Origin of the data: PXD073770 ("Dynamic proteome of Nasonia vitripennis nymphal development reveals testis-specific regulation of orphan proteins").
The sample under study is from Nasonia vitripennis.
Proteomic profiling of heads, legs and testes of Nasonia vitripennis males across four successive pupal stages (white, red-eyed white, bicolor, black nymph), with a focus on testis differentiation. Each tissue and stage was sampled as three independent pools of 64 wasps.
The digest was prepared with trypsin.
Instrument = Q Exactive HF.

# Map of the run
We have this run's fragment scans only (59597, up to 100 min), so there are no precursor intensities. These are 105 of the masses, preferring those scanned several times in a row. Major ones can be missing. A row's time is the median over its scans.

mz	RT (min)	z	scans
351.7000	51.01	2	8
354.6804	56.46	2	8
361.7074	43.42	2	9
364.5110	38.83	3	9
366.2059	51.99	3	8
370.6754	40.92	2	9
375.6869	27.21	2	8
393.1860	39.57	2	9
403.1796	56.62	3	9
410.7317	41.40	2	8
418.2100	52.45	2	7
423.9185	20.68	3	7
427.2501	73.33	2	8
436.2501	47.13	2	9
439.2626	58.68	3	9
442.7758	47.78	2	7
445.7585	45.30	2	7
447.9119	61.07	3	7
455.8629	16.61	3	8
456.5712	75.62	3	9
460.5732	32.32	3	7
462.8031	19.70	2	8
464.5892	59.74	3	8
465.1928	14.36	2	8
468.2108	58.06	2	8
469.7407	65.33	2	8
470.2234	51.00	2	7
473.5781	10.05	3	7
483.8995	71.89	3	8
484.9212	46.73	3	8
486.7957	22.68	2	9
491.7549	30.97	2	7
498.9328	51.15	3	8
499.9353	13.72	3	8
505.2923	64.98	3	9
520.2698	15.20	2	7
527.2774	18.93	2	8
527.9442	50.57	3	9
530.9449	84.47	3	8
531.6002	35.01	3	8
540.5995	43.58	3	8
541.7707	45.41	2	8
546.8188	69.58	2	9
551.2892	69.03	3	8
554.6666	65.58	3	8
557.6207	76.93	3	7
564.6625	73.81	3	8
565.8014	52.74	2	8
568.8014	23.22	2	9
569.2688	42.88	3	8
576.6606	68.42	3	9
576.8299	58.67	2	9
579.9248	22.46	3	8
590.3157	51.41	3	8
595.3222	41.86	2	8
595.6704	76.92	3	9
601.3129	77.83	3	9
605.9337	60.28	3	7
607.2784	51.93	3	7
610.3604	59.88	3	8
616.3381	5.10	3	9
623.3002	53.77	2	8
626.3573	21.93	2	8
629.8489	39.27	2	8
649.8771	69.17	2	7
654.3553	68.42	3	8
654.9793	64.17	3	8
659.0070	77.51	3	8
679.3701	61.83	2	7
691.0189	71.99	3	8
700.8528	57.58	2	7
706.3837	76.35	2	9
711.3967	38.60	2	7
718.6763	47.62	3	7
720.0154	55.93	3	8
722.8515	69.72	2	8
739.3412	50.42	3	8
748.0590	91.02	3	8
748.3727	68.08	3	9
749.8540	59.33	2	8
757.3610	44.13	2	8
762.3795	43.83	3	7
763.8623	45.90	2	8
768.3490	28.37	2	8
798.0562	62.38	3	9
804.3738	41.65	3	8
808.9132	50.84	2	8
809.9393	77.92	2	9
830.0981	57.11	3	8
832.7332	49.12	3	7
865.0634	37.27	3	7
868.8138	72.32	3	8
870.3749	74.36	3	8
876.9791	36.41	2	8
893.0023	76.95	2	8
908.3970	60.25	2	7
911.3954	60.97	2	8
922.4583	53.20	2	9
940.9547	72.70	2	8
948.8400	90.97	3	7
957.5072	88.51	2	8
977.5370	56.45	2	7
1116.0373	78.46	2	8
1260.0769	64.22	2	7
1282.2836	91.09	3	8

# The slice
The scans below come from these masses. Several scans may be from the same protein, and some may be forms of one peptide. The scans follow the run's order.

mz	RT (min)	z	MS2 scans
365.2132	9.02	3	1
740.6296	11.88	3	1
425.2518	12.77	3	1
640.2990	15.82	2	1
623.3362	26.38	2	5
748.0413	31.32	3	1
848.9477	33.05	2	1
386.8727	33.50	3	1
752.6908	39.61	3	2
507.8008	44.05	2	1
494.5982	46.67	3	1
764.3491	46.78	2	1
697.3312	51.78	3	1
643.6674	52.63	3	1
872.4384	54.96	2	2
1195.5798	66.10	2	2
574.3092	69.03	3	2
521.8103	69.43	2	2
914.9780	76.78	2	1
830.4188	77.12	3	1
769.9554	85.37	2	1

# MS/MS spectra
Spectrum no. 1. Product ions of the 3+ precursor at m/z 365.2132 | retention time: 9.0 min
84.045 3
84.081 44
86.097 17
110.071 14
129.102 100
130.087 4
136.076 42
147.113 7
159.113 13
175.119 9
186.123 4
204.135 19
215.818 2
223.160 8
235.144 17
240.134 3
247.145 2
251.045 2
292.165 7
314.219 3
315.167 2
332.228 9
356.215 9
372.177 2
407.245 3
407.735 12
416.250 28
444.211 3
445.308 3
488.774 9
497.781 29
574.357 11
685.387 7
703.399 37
Fragment matches: 84.05: E-H2O immonium, 84.08: K-NH3 immonium, 86.10: L/I immonium, 129.10: y1-H2O, 130.09: y1-NH3, 136.08: Y immonium, 147.11: y1, 186.12: y2-H2O, 204.14: y2, 223.16: y4²⁺, 235.14: a2, 292.17: int. YK, 314.22: y3-H2O, 332.23: y3, 372.18: int. EEI, 407.25: y7-H2O²⁺, 407.74: y7-NH3²⁺, 416.25: y7²⁺, 445.31: y4, 488.77: y8-H2O²⁺, 497.78: y8²⁺, 574.36: y5, 685.39: y6-H2O, 703.40: y6
Peptide call: VYKEEIKGK, probability 0.99

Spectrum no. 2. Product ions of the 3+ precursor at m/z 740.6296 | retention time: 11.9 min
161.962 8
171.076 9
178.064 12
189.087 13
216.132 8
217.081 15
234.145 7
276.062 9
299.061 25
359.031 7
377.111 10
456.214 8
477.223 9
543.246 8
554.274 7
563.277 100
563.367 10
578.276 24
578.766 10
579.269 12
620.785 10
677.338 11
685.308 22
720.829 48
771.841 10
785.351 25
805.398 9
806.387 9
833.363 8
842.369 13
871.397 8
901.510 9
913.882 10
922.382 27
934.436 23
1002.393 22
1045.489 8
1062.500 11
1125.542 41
Fragment matches: 189.09: a2, 217.08: b2, 276.06: int. DC[+57.0215], 377.11: b3, 554.27: y9-H2O²⁺, 563.28: y9²⁺, 620.79: y10²⁺, 685.31: y11²⁺, 720.83: y12²⁺, 785.35: y13²⁺, 833.36: y14-H2O²⁺, 842.37: y14²⁺, 913.88: y15-NH3²⁺, 922.38: y15²⁺, 1002.39: y16²⁺, 1125.54: y9
Peptide call: TDC[+57.0215]C[+57.0215]NEAEDPNNHVC[+57.0215]KEK, probability 0.90
Probable co-eluting peptide: HKDGKSEESSAQEQVTNESK (3+, m/z 740.01): 234.15: y2, 578.28: y5, 677.34: y6, 805.40: y7, 934.44: y8, 1062.50: y9

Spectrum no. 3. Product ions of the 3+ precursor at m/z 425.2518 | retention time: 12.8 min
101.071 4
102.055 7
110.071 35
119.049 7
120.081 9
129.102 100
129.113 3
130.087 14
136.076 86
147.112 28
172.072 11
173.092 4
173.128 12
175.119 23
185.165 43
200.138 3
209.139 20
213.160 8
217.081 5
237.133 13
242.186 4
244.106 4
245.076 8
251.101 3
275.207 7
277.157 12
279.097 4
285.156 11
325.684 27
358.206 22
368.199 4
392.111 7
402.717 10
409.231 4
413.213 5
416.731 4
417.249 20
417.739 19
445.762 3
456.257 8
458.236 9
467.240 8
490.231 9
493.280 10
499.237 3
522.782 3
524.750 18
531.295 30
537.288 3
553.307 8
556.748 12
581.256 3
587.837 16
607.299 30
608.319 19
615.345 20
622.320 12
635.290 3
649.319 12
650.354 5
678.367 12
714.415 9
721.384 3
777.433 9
Fragment matches: 102.06: E immonium, 110.07: H immonium, 129.10: y1-H2O, 130.09: y1-NH3, 147.11: y1, 185.17: a2, 213.16: b2, 242.19: a3, 285.16: int. IGN, 413.21: y3, 445.76: y7²⁺, 522.78: y9-NH3²⁺, 531.30: y9²⁺, 587.84: y10²⁺, 678.37: y5, 777.43: y6
Peptide call: VIGNLVHKHEK, probability 0.99

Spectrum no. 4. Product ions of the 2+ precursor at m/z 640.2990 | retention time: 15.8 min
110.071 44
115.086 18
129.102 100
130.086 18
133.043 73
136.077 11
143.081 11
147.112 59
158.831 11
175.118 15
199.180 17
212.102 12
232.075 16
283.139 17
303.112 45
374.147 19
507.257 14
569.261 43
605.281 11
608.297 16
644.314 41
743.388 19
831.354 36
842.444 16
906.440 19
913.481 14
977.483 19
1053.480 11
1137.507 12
Fragment matches: 110.07: H immonium, 115.09: a2, 129.10: y1-H2O, 130.09: y1-NH3, 133.04: C(cam) immonium, 136.08: Y immonium, 143.08: b2, 147.11: y1, 232.08: int. AC[+57.0215], 303.11: b3, 374.15: b4, 507.26: y4, 569.26: y9²⁺, 608.30: p-CH4SO²⁺, 644.31: y5, 743.39: y6, 842.44: y7-CH4SO, 906.44: y7, 913.48: y8-CH4SO, 977.48: y8, 1137.51: y9
Peptide call: AAC[+57.0215]AYVHNM[+15.9949]VK, probability 0.99

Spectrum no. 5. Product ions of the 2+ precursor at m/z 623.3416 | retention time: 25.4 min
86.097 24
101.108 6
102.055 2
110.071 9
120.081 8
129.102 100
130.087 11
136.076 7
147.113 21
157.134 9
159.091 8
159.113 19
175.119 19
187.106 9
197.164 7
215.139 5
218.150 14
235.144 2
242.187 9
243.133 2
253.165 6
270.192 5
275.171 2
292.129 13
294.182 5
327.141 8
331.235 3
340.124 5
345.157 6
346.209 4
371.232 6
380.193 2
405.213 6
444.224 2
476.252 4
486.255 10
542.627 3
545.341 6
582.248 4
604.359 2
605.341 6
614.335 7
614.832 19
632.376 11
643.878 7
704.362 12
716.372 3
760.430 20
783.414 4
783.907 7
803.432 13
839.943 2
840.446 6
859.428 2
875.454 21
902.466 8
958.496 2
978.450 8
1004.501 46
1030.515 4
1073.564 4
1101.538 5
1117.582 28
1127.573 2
Fragment matches: 86.10: L/I immonium, 101.11: a1, 102.06: E immonium, 175.12: y1, 242.19: b2, 270.19: y2-H2O, 371.23: b3, 486.26: b4, 545.34: y5, 614.34: p-H2O²⁺, 614.83: p-NH3²⁺, 632.38: y6, 760.43: y7, 859.43: b8, 875.45: y8, 958.50: b9, 1004.50: y9, 1117.58: y10
Peptide call: KLEDQSSAVLR, probability 0.99

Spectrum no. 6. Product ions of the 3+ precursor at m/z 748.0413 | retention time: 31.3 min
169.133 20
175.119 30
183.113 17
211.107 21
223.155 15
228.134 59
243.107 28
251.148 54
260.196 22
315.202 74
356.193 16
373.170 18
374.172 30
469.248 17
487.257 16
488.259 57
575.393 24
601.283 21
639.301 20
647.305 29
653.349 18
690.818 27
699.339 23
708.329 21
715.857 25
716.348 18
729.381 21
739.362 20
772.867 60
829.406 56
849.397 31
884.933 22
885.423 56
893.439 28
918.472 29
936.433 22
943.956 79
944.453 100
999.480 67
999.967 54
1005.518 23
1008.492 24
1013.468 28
Fragment matches: 211.11: b2-NH3, 228.13: b2, 260.20: y2, 356.19: b3, 772.87: y14²⁺, 829.41: y15²⁺, 884.93: y16-NH3²⁺, 893.44: y16²⁺, 943.96: y17²⁺, 944.45: y17²⁺+i, 999.48: y18-NH3²⁺, 1005.52: y9
Peptide call: INQTQLNSSNHSSLNSQELK, probability 0.90

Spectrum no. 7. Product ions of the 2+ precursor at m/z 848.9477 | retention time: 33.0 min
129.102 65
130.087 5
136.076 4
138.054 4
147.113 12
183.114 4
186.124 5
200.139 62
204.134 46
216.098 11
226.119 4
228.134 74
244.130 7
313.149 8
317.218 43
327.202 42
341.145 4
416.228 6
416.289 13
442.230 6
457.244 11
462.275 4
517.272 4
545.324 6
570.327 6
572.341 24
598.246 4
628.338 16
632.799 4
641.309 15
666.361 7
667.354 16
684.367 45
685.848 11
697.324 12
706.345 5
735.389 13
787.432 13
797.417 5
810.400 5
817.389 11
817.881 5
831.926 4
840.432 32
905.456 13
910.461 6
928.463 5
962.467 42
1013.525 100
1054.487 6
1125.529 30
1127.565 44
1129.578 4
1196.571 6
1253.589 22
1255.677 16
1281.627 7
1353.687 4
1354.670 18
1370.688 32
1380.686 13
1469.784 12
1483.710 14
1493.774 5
Fragment matches: 129.10: y1-H2O, 130.09: y1-NH3, 147.11: y1, 186.12: y2-H2O, 200.14: a2, 204.13: y2, 228.13: b2, 244.13: int. DK, 317.22: y3, 327.20: b3, 341.15: int. NPE, 416.29: y4, 442.23: b4, 457.24: int. VDKN, 545.32: y5, 570.33: b5, 598.25: int. PENQE, 628.34: y11²⁺, 632.80: b11-NH3²⁺, 641.31: b11²⁺, 666.36: b6-H2O, 667.35: b6-NH3, 684.37: b6, 685.85: y12²⁺, 735.39: y13²⁺, 787.43: y7, 840.43: p-NH3²⁺, 910.46: b8, 1013.53: y9, 1127.57: y10, 1255.68: y11, 1281.63: b11, 1353.69: y12-NH3, 1370.69: y12, 1380.69: b12, 1469.78: y13, 1493.77: b13
Peptide call: NLVDKNPENQEVIGK, probability 0.99
Probable co-eluting peptide: SQETGAYGPQYTGPSR (2+, m/z 849.89): 216.10: b2, 416.23: y4, 517.27: y5, 962.47: y9, 1125.53: y10, 1196.57: y11, 1253.59: y12

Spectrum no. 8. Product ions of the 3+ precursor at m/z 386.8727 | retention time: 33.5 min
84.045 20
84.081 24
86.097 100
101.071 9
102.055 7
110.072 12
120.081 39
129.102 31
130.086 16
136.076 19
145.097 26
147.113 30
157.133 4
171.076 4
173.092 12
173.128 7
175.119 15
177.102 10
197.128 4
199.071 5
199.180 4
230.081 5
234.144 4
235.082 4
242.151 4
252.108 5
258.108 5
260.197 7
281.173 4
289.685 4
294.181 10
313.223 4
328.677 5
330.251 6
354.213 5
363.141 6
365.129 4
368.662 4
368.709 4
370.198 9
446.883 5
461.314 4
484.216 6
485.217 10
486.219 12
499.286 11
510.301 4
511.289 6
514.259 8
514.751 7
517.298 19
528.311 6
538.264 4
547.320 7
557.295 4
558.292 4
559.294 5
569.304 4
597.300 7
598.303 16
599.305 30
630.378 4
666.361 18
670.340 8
Fragment matches: 84.05: Q-NH3 immonium, 84.08: K-NH3 immonium, 86.10: L/I immonium, 101.07: Q immonium, 110.07: H immonium, 120.08: F immonium, 129.10: y1-H2O, 130.09: y1-NH3, 147.11: y1, 242.15: b2, 294.18: y2, 514.75: y9-NH3²⁺, 569.30: y5, 666.36: y6
Peptide call: IQNHPAFGFK, probability 0.99
Probable co-eluting peptide: KALQSLEQLK (3+, m/z 386.57): 260.20: y2, 313.22: b3, 517.30: y4, 528.31: b5, 630.38: y5

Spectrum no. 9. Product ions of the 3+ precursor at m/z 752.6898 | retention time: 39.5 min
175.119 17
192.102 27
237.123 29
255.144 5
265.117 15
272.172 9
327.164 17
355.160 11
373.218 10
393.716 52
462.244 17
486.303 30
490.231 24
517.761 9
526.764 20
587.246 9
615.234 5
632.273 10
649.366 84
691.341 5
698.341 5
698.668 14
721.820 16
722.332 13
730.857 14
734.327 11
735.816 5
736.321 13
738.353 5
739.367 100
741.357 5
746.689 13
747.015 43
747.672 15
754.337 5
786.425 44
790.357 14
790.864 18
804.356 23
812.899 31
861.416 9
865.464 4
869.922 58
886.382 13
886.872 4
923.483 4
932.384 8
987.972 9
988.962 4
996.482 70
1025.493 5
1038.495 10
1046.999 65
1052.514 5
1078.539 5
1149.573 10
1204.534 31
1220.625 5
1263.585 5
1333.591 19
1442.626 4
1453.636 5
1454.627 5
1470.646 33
Fragment matches: -
Peptide call: no reliable match

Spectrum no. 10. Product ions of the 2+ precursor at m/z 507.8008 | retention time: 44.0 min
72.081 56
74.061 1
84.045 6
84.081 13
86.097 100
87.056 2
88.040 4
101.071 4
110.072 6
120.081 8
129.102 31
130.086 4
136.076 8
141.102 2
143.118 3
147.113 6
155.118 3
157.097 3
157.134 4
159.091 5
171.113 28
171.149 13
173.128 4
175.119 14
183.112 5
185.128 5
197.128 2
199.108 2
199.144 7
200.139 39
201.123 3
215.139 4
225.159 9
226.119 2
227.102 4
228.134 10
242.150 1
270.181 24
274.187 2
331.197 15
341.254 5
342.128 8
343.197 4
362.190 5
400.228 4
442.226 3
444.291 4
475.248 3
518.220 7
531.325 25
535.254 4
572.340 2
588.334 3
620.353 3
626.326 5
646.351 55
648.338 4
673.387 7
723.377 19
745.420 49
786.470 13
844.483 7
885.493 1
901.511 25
Fragment matches: 72.08: V immonium, 86.10: L/I immonium, 88.04: D immonium, 129.10: int. GV-CO, 143.12: a2, 157.10: int. GV, 171.11: b2, 171.15: int. VV-CO, 175.12: y1, 199.14: int. VV, 270.18: b3, 274.19: y2, 444.29: y4, 531.33: y5, 646.35: y6, 745.42: y7, 844.48: y8, 901.51: y9
Peptide call: IGVVDSAVVR, probability 0.99

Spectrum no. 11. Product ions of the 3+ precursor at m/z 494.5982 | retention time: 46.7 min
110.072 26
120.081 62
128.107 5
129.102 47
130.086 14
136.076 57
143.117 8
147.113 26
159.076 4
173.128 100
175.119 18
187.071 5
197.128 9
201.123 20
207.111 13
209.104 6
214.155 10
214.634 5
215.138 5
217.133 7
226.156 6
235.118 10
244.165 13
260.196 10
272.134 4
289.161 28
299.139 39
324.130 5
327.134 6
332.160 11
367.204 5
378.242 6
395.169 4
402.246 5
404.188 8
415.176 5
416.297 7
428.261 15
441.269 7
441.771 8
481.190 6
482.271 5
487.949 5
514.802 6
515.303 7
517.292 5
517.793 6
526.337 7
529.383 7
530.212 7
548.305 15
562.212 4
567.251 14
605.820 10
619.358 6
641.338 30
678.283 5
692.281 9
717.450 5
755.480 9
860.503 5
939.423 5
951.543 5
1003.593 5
Fragment matches: 120.08: F immonium, 129.10: y1-H2O, 130.09: y1-NH3, 147.11: y1, 173.13: a2, 201.12: b2, 244.17: a3, 260.20: y2, 548.31: y10²⁺, 605.82: y11²⁺, 641.34: y12²⁺, 717.45: y6, 951.54: y8
Peptide call: SIADGSSFKQ[+0.9840]TVLK, probability 0.95

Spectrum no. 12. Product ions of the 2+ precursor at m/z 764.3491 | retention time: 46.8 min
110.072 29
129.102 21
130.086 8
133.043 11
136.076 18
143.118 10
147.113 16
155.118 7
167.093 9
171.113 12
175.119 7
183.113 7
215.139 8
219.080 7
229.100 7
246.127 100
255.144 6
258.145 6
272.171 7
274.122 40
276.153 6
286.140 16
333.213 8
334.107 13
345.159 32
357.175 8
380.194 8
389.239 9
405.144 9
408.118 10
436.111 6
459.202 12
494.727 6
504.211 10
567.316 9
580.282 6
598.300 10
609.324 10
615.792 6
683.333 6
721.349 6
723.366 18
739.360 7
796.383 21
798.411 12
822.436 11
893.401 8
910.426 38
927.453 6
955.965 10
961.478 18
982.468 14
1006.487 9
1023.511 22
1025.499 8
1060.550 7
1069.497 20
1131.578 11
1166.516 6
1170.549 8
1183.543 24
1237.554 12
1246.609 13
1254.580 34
Fragment matches: 129.10: y1-H2O, 130.09: y1-NH3, 133.04: a1, 136.08: Y immonium, 147.11: y1, 246.13: a2, 258.15: y2-H2O, 274.12: b2, 276.15: y2, 345.16: b3, 389.24: y3, 459.20: b4, 609.32: y5, 723.37: y6, 822.44: y7, 982.47: y8, 1069.50: y9, 1166.52: y10-NH3, 1183.54: y10, 1237.55: y11-NH3, 1254.58: y11
Peptide call: C[+57.0215]LANSC[+57.0215]VNGYLEK, probability 0.99
Probable co-eluting peptide: VADAM[+15.9949]INGGDSFSVK (2+, m/z 763.86): 171.11: b2, 286.14: b3, 333.21: y3, 357.18: b4, 504.21: b5, 567.32: y5, 739.36: y7, 796.38: y8, 910.43: y9, 1023.51: y10, 1170.55: y11

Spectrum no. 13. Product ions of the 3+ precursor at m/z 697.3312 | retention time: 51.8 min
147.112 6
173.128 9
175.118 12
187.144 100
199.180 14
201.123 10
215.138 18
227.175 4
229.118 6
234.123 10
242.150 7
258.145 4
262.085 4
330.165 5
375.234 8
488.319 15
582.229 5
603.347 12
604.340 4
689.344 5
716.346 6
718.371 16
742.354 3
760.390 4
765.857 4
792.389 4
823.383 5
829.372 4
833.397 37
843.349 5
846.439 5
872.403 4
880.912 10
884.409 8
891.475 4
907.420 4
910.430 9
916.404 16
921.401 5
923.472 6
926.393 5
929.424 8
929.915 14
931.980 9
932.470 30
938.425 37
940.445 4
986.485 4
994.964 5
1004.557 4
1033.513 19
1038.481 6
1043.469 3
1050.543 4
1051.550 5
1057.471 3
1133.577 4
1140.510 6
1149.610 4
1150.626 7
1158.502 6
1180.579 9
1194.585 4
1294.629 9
Fragment matches: 173.13: int. TV-CO, 175.12: y1, 187.14: a2, 201.12: int. TV, 215.14: b2, 229.12: int. LD, 330.17: b3, 375.23: y3, 488.32: y4, 603.35: y5, 716.35: y12²⁺, 718.37: y6, 833.40: y7, 872.40: y15-NH3²⁺, 880.91: y15²⁺, 929.42: y16-H2O²⁺, 929.92: y16-NH3²⁺, 932.47: y8, 938.43: y16²⁺, 994.96: y17²⁺, 1033.51: y9, 1057.47: b9, 1140.51: b10-H2O, 1180.58: y10, 1294.63: y11
Peptide call: TLDSQNHNFTVDDDITVR, probability 0.99

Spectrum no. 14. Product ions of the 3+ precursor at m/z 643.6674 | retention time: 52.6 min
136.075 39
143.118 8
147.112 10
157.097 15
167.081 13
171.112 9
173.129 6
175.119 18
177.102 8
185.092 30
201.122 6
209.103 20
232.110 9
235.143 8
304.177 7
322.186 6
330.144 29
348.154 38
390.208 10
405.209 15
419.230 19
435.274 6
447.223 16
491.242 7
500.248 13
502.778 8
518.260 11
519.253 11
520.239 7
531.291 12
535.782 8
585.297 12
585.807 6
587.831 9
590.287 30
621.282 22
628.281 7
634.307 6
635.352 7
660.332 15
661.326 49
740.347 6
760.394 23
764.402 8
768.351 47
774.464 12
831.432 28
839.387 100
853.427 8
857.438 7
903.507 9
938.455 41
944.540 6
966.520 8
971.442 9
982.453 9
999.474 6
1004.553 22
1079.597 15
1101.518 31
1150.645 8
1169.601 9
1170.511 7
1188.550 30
Fragment matches: 175.12: y1, 177.10: a2, 390.21: y3, 491.24: b9-H2O²⁺, 500.25: b9²⁺, 519.25: y4, 585.30: b11²⁺, 590.29: y5, 661.33: y6, 760.39: y7, 831.43: y8, 982.45: b9-NH3, 1169.60: b11
Peptide call: GFKDHIAETVAVAAESQR, probability 0.90
Probable co-eluting peptide: HALIIYDDLSK (2+, m/z 644.35): 147.11: y1, 209.10: b2, 322.19: b3, 435.27: b4, 740.35: y6, 853.43: y7, 1079.60: y9

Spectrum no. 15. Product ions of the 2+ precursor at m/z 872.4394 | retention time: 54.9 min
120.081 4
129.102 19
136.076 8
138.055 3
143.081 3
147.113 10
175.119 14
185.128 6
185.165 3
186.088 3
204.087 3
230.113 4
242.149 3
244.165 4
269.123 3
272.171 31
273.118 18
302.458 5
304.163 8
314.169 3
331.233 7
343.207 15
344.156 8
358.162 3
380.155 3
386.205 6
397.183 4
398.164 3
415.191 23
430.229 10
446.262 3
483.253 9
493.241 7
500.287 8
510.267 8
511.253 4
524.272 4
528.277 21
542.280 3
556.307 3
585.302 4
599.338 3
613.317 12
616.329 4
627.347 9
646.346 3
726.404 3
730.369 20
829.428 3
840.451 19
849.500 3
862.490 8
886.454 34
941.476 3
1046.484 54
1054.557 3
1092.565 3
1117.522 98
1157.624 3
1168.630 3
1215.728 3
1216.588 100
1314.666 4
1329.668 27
Fragment matches: 143.08: b2, 175.12: y1, 185.13: int. LA, 186.09: int. GQ, 230.11: b3, 242.15: int. QI, 269.12: b4-H2O, 272.17: y2, 273.12: int. SGQ, 343.21: y3, 344.16: int. ASGQ, 386.21: int. SGQI, 397.18: b5-H2O, 398.16: b5-NH3, 415.19: b5, 510.27: b6-H2O, 511.25: b6-NH3, 528.28: b6, 616.33: y5, 627.35: b7, 730.37: y6, 829.43: y7, 886.45: y8, 1046.48: y9, 1117.52: y10, 1216.59: y11, 1329.67: y12
Peptide call: AASGQIVAC[+57.0215]GVNC[+57.0215]LAPR, probability 0.99

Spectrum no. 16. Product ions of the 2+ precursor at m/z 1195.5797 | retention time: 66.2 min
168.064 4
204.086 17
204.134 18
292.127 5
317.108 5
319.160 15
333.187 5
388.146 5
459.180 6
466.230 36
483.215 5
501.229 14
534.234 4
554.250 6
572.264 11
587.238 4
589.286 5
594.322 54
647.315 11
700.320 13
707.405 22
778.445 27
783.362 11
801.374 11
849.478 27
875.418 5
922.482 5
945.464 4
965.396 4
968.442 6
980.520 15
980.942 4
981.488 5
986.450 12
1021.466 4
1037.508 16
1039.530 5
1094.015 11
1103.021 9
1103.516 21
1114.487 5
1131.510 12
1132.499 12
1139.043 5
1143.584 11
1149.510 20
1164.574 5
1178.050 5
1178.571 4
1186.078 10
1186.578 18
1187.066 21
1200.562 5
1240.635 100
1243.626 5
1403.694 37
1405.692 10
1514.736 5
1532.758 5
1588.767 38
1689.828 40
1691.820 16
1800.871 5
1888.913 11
Fragment matches: -
Peptide call: no reliable match
Part of the spectrum fits: LAGGSDAQTGQYPYMAAIKFDGK (2+, m/z 1195.08): 204.13: y2, 319.16: y3, 466.23: y4, 501.23: b6, 572.26: b7, 594.32: y5, 707.41: y6, 778.45: y7, 801.37: b9, 849.48: y8, 980.52: y9, 986.45: b11, 1143.58: y10, 1149.51: b12, 1240.64: y11, 1403.69: y12, 1689.83: y15

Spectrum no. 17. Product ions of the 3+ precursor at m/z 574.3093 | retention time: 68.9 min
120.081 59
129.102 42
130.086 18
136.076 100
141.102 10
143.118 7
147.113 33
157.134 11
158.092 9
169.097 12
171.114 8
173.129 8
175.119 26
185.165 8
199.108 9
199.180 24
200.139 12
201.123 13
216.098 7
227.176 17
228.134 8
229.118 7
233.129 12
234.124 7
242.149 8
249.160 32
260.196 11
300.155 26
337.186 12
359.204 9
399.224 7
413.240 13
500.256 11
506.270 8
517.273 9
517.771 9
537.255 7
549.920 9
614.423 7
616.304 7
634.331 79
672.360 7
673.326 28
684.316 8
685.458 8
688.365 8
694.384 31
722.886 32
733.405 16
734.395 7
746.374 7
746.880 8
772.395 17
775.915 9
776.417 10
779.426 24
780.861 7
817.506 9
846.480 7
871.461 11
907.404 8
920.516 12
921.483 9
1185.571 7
Fragment matches: 129.10: y1-H2O, 130.09: y1-NH3, 136.08: Y immonium, 147.11: y1, 249.16: a2, 260.20: y2, 614.42: y5, 685.46: y6, 722.89: y12²⁺, 779.43: y13²⁺
Peptide call: YLDRTEEEALQLIK, probability 0.99

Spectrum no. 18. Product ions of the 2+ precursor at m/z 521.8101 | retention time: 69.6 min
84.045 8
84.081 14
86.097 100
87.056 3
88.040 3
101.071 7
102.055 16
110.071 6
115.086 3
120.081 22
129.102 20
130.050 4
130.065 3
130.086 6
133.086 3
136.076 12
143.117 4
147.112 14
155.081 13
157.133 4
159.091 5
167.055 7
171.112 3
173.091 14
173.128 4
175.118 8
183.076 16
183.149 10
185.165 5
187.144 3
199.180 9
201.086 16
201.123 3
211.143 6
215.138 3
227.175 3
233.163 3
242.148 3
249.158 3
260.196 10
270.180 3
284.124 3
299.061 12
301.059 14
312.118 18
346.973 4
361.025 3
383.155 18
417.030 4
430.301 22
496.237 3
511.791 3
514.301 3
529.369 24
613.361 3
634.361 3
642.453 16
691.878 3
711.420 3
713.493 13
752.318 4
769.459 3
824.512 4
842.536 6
Fragment matches: 84.05: E-H2O immonium, 84.08: K-NH3 immonium, 86.10: L/I immonium, 102.06: a1, 129.10: y1-H2O, 130.09: y1-NH3, 143.12: int. GL-CO, 147.11: y1, 171.11: int. GL, 173.09: a2, 183.08: b2-H2O, 199.18: int. LL-CO, 201.09: b2, 227.18: int. LL, 260.20: y2, 270.18: int. LVG, 312.12: b3-H2O, 383.16: b4-H2O, 430.30: y4, 496.24: b5-H2O, 529.37: y5, 642.45: y6, 713.49: y7, 842.54: y8
Peptide call: EAEALVGLLK, probability 0.99

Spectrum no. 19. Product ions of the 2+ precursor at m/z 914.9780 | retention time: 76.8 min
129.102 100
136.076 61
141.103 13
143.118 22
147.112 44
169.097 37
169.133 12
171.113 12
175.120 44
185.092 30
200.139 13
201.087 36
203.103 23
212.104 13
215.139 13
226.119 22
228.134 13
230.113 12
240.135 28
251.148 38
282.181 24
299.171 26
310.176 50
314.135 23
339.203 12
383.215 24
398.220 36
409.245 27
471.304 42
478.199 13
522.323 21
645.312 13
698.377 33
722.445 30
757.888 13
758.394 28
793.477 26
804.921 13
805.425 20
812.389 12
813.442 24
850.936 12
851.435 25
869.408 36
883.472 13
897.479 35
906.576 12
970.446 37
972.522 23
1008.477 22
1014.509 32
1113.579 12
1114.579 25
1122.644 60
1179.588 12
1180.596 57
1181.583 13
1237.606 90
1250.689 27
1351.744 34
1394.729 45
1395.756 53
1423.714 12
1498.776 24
Fragment matches: 129.10: y1-H2O, 136.08: Y immonium, 147.11: y1, 185.09: b2-H2O, 203.10: b2, 310.18: y2, 314.14: b3-NH3, 409.25: y3, 478.20: b4, 522.32: y4, 722.45: y6, 793.48: y7, 804.92: y14-H2O²⁺, 805.43: y14-NH3²⁺, 906.58: y8, 1122.64: y10, 1250.69: y11, 1351.74: y12, 1498.78: y13
Peptide call: TTQM[+15.9949]TQSEIASLLVYK, probability 0.90

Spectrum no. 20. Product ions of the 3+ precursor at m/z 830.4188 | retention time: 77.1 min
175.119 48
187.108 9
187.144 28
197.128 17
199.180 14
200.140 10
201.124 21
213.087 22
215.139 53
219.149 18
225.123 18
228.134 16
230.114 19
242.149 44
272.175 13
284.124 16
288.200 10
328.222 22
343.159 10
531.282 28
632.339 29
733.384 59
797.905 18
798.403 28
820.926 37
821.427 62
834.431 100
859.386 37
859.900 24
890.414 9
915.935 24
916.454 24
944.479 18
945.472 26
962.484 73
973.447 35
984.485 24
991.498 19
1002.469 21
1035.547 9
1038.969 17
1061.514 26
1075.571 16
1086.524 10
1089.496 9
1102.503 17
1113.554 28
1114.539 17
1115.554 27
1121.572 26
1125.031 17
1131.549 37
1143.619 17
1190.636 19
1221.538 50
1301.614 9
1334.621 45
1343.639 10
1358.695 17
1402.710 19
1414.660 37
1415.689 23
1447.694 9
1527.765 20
Fragment matches: 175.12: y1, 187.14: int. TL-CO, 197.13: int. TL-H2O, 213.09: int. PD, 215.14: int. TL, 225.12: b2-NH3, 230.11: int. QT, 242.15: b2, 284.12: int. PDA, 531.28: y4, 632.34: y5, 733.38: y6, 834.43: y7, 944.48: y8-H2O, 945.47: y8-NH3, 962.48: y8, 984.49: b8, 1075.57: y9, 1113.55: b9-H2O, 1114.54: b9-NH3, 1115.55: y19-H2O²⁺, 1131.55: b9, 1343.64: b11, 1358.70: y12, 1414.66: b12, 1527.77: b13
Peptide call: LQEFLEHSFPDALQTTTLQDR, probability 0.99

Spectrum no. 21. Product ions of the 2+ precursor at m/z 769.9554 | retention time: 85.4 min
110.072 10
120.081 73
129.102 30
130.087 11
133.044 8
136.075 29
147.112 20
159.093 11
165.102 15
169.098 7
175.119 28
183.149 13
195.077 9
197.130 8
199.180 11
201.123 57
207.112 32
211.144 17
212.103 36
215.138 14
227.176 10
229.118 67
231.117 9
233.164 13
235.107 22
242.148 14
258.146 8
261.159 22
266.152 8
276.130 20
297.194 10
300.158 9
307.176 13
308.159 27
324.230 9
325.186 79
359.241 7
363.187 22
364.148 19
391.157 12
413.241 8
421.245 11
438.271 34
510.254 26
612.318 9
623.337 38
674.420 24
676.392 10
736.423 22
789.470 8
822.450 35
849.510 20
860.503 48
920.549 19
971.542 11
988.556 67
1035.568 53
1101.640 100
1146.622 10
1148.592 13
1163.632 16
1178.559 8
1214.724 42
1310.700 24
Fragment matches: 159.09: W immonium, 175.12: y1, 195.08: b2-NH3, 212.10: b2, 297.19: a3, 307.18: b3-H2O, 308.16: b3-NH3, 324.23: int. PLI, 325.19: b3, 359.24: y3, 421.25: b4-NH3, 438.27: b4, 674.42: y6, 860.50: y7, 988.56: y8, 1101.64: y9, 1214.72: y10
Peptide call: NPLIIQWTTLAIR, probability 0.99
Probable co-eluting peptide: VEFQDALILFSEK (2+, m/z 769.91): 147.11: y1, 229.12: b2, 363.19: y3, 510.25: y4, 623.34: y5, 736.42: y6, 849.51: y7, 920.55: y8, 1035.57: y9, 1163.63: y10, 1310.70: y11

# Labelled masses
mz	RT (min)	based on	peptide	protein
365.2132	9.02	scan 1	VYKEEIKGK	Hcy-binding domain-containing protein (A0A7M7G745)
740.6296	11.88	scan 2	TDC[+57.0215]C[+57.0215]NEAEDPNNHVC[+57.0215]KEK	Ataxin-10 (A0A7M7QHZ1)
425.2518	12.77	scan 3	VIGNLVHKHEK	Ataxin-10 (A0A7M7QHZ1)
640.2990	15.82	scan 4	AAC[+57.0215]AYVHNM[+15.9949]VK	Ataxin-10 (A0A7M7QHZ1)
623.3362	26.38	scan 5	KLEDQSSAVLR	Large proline-rich protein BAG6 (A0A7M7LRV1)
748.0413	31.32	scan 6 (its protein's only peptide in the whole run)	INQTQLNSSNHSSLNSQELK	Ubiquitin-like protease family profile domain-containing protein (A0A7M7R4G4) (rests on one peptide)
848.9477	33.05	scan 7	NLVDKNPENQEVIGK	Ataxin-10 (A0A7M7QHZ1)
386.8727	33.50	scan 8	IQNHPAFGFK	Ataxin-10 (A0A7M7QHZ1)
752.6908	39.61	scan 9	unknown	-
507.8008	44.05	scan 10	IGVVDSAVVR	Ataxin-10 (A0A7M7QHZ1)
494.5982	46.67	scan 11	SIADGSSFKQ[+0.9840]TVLK	Hcy-binding domain-containing protein (A0A7M7G745)
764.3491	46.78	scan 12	C[+57.0215]LANSC[+57.0215]VNGYLEK	Ataxin-10 (A0A7M7QHZ1)
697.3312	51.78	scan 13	TLDSQNHNFTVDDDITVR	Large proline-rich protein BAG6 (A0A7M7LRV1)
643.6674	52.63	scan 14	GFKDHIAETVAVAAESQR	Large proline-rich protein BAG6 (A0A7M7LRV1)
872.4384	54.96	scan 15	AASGQIVAC[+57.0215]GVNC[+57.0215]LAPR	Hcy-binding domain-containing protein (A0A7M7G745)
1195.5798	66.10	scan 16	unknown	-
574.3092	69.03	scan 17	YLDRTEEEALQLIK	Hcy-binding domain-containing protein (A0A7M7G745)
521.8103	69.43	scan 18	EAEALVGLLK	Hcy-binding domain-containing protein (A0A7M7G745)
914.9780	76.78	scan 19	TTQM[+15.9949]TQSEIASLLVYK	Large proline-rich protein BAG6 (A0A7M7LRV1)
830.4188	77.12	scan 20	LQEFLEHSFPDALQTTTLQDR	Large proline-rich protein BAG6 (A0A7M7LRV1)
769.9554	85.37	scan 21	NPLIIQWTTLAIR	Ataxin-10 (A0A7M7QHZ1)

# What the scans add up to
- Scans 1, 11, 15, 17 and 18: 5 peptides of Hcy-binding domain-containing protein (A0A7M7G745). These scans cover residues 72-85, 97-105, 174-183, 202-215 and 219-235 of its 323 residues.
- Scans 2, 3, 4, 7, 8, 10, 12 and 21: 8 peptides of Ataxin-10 (A0A7M7QHZ1). These scans cover residues 67-79, 202-212, 394-421, 427-437, 461-488 and 492-501 of its 525 residues.
- Scans 5, 13, 14, 19 and 20: 5 peptides of Large proline-rich protein BAG6 (A0A7M7LRV1). These scans cover residues 8-43, 806-826, 895-905 and 952-967 of its 1221 residues.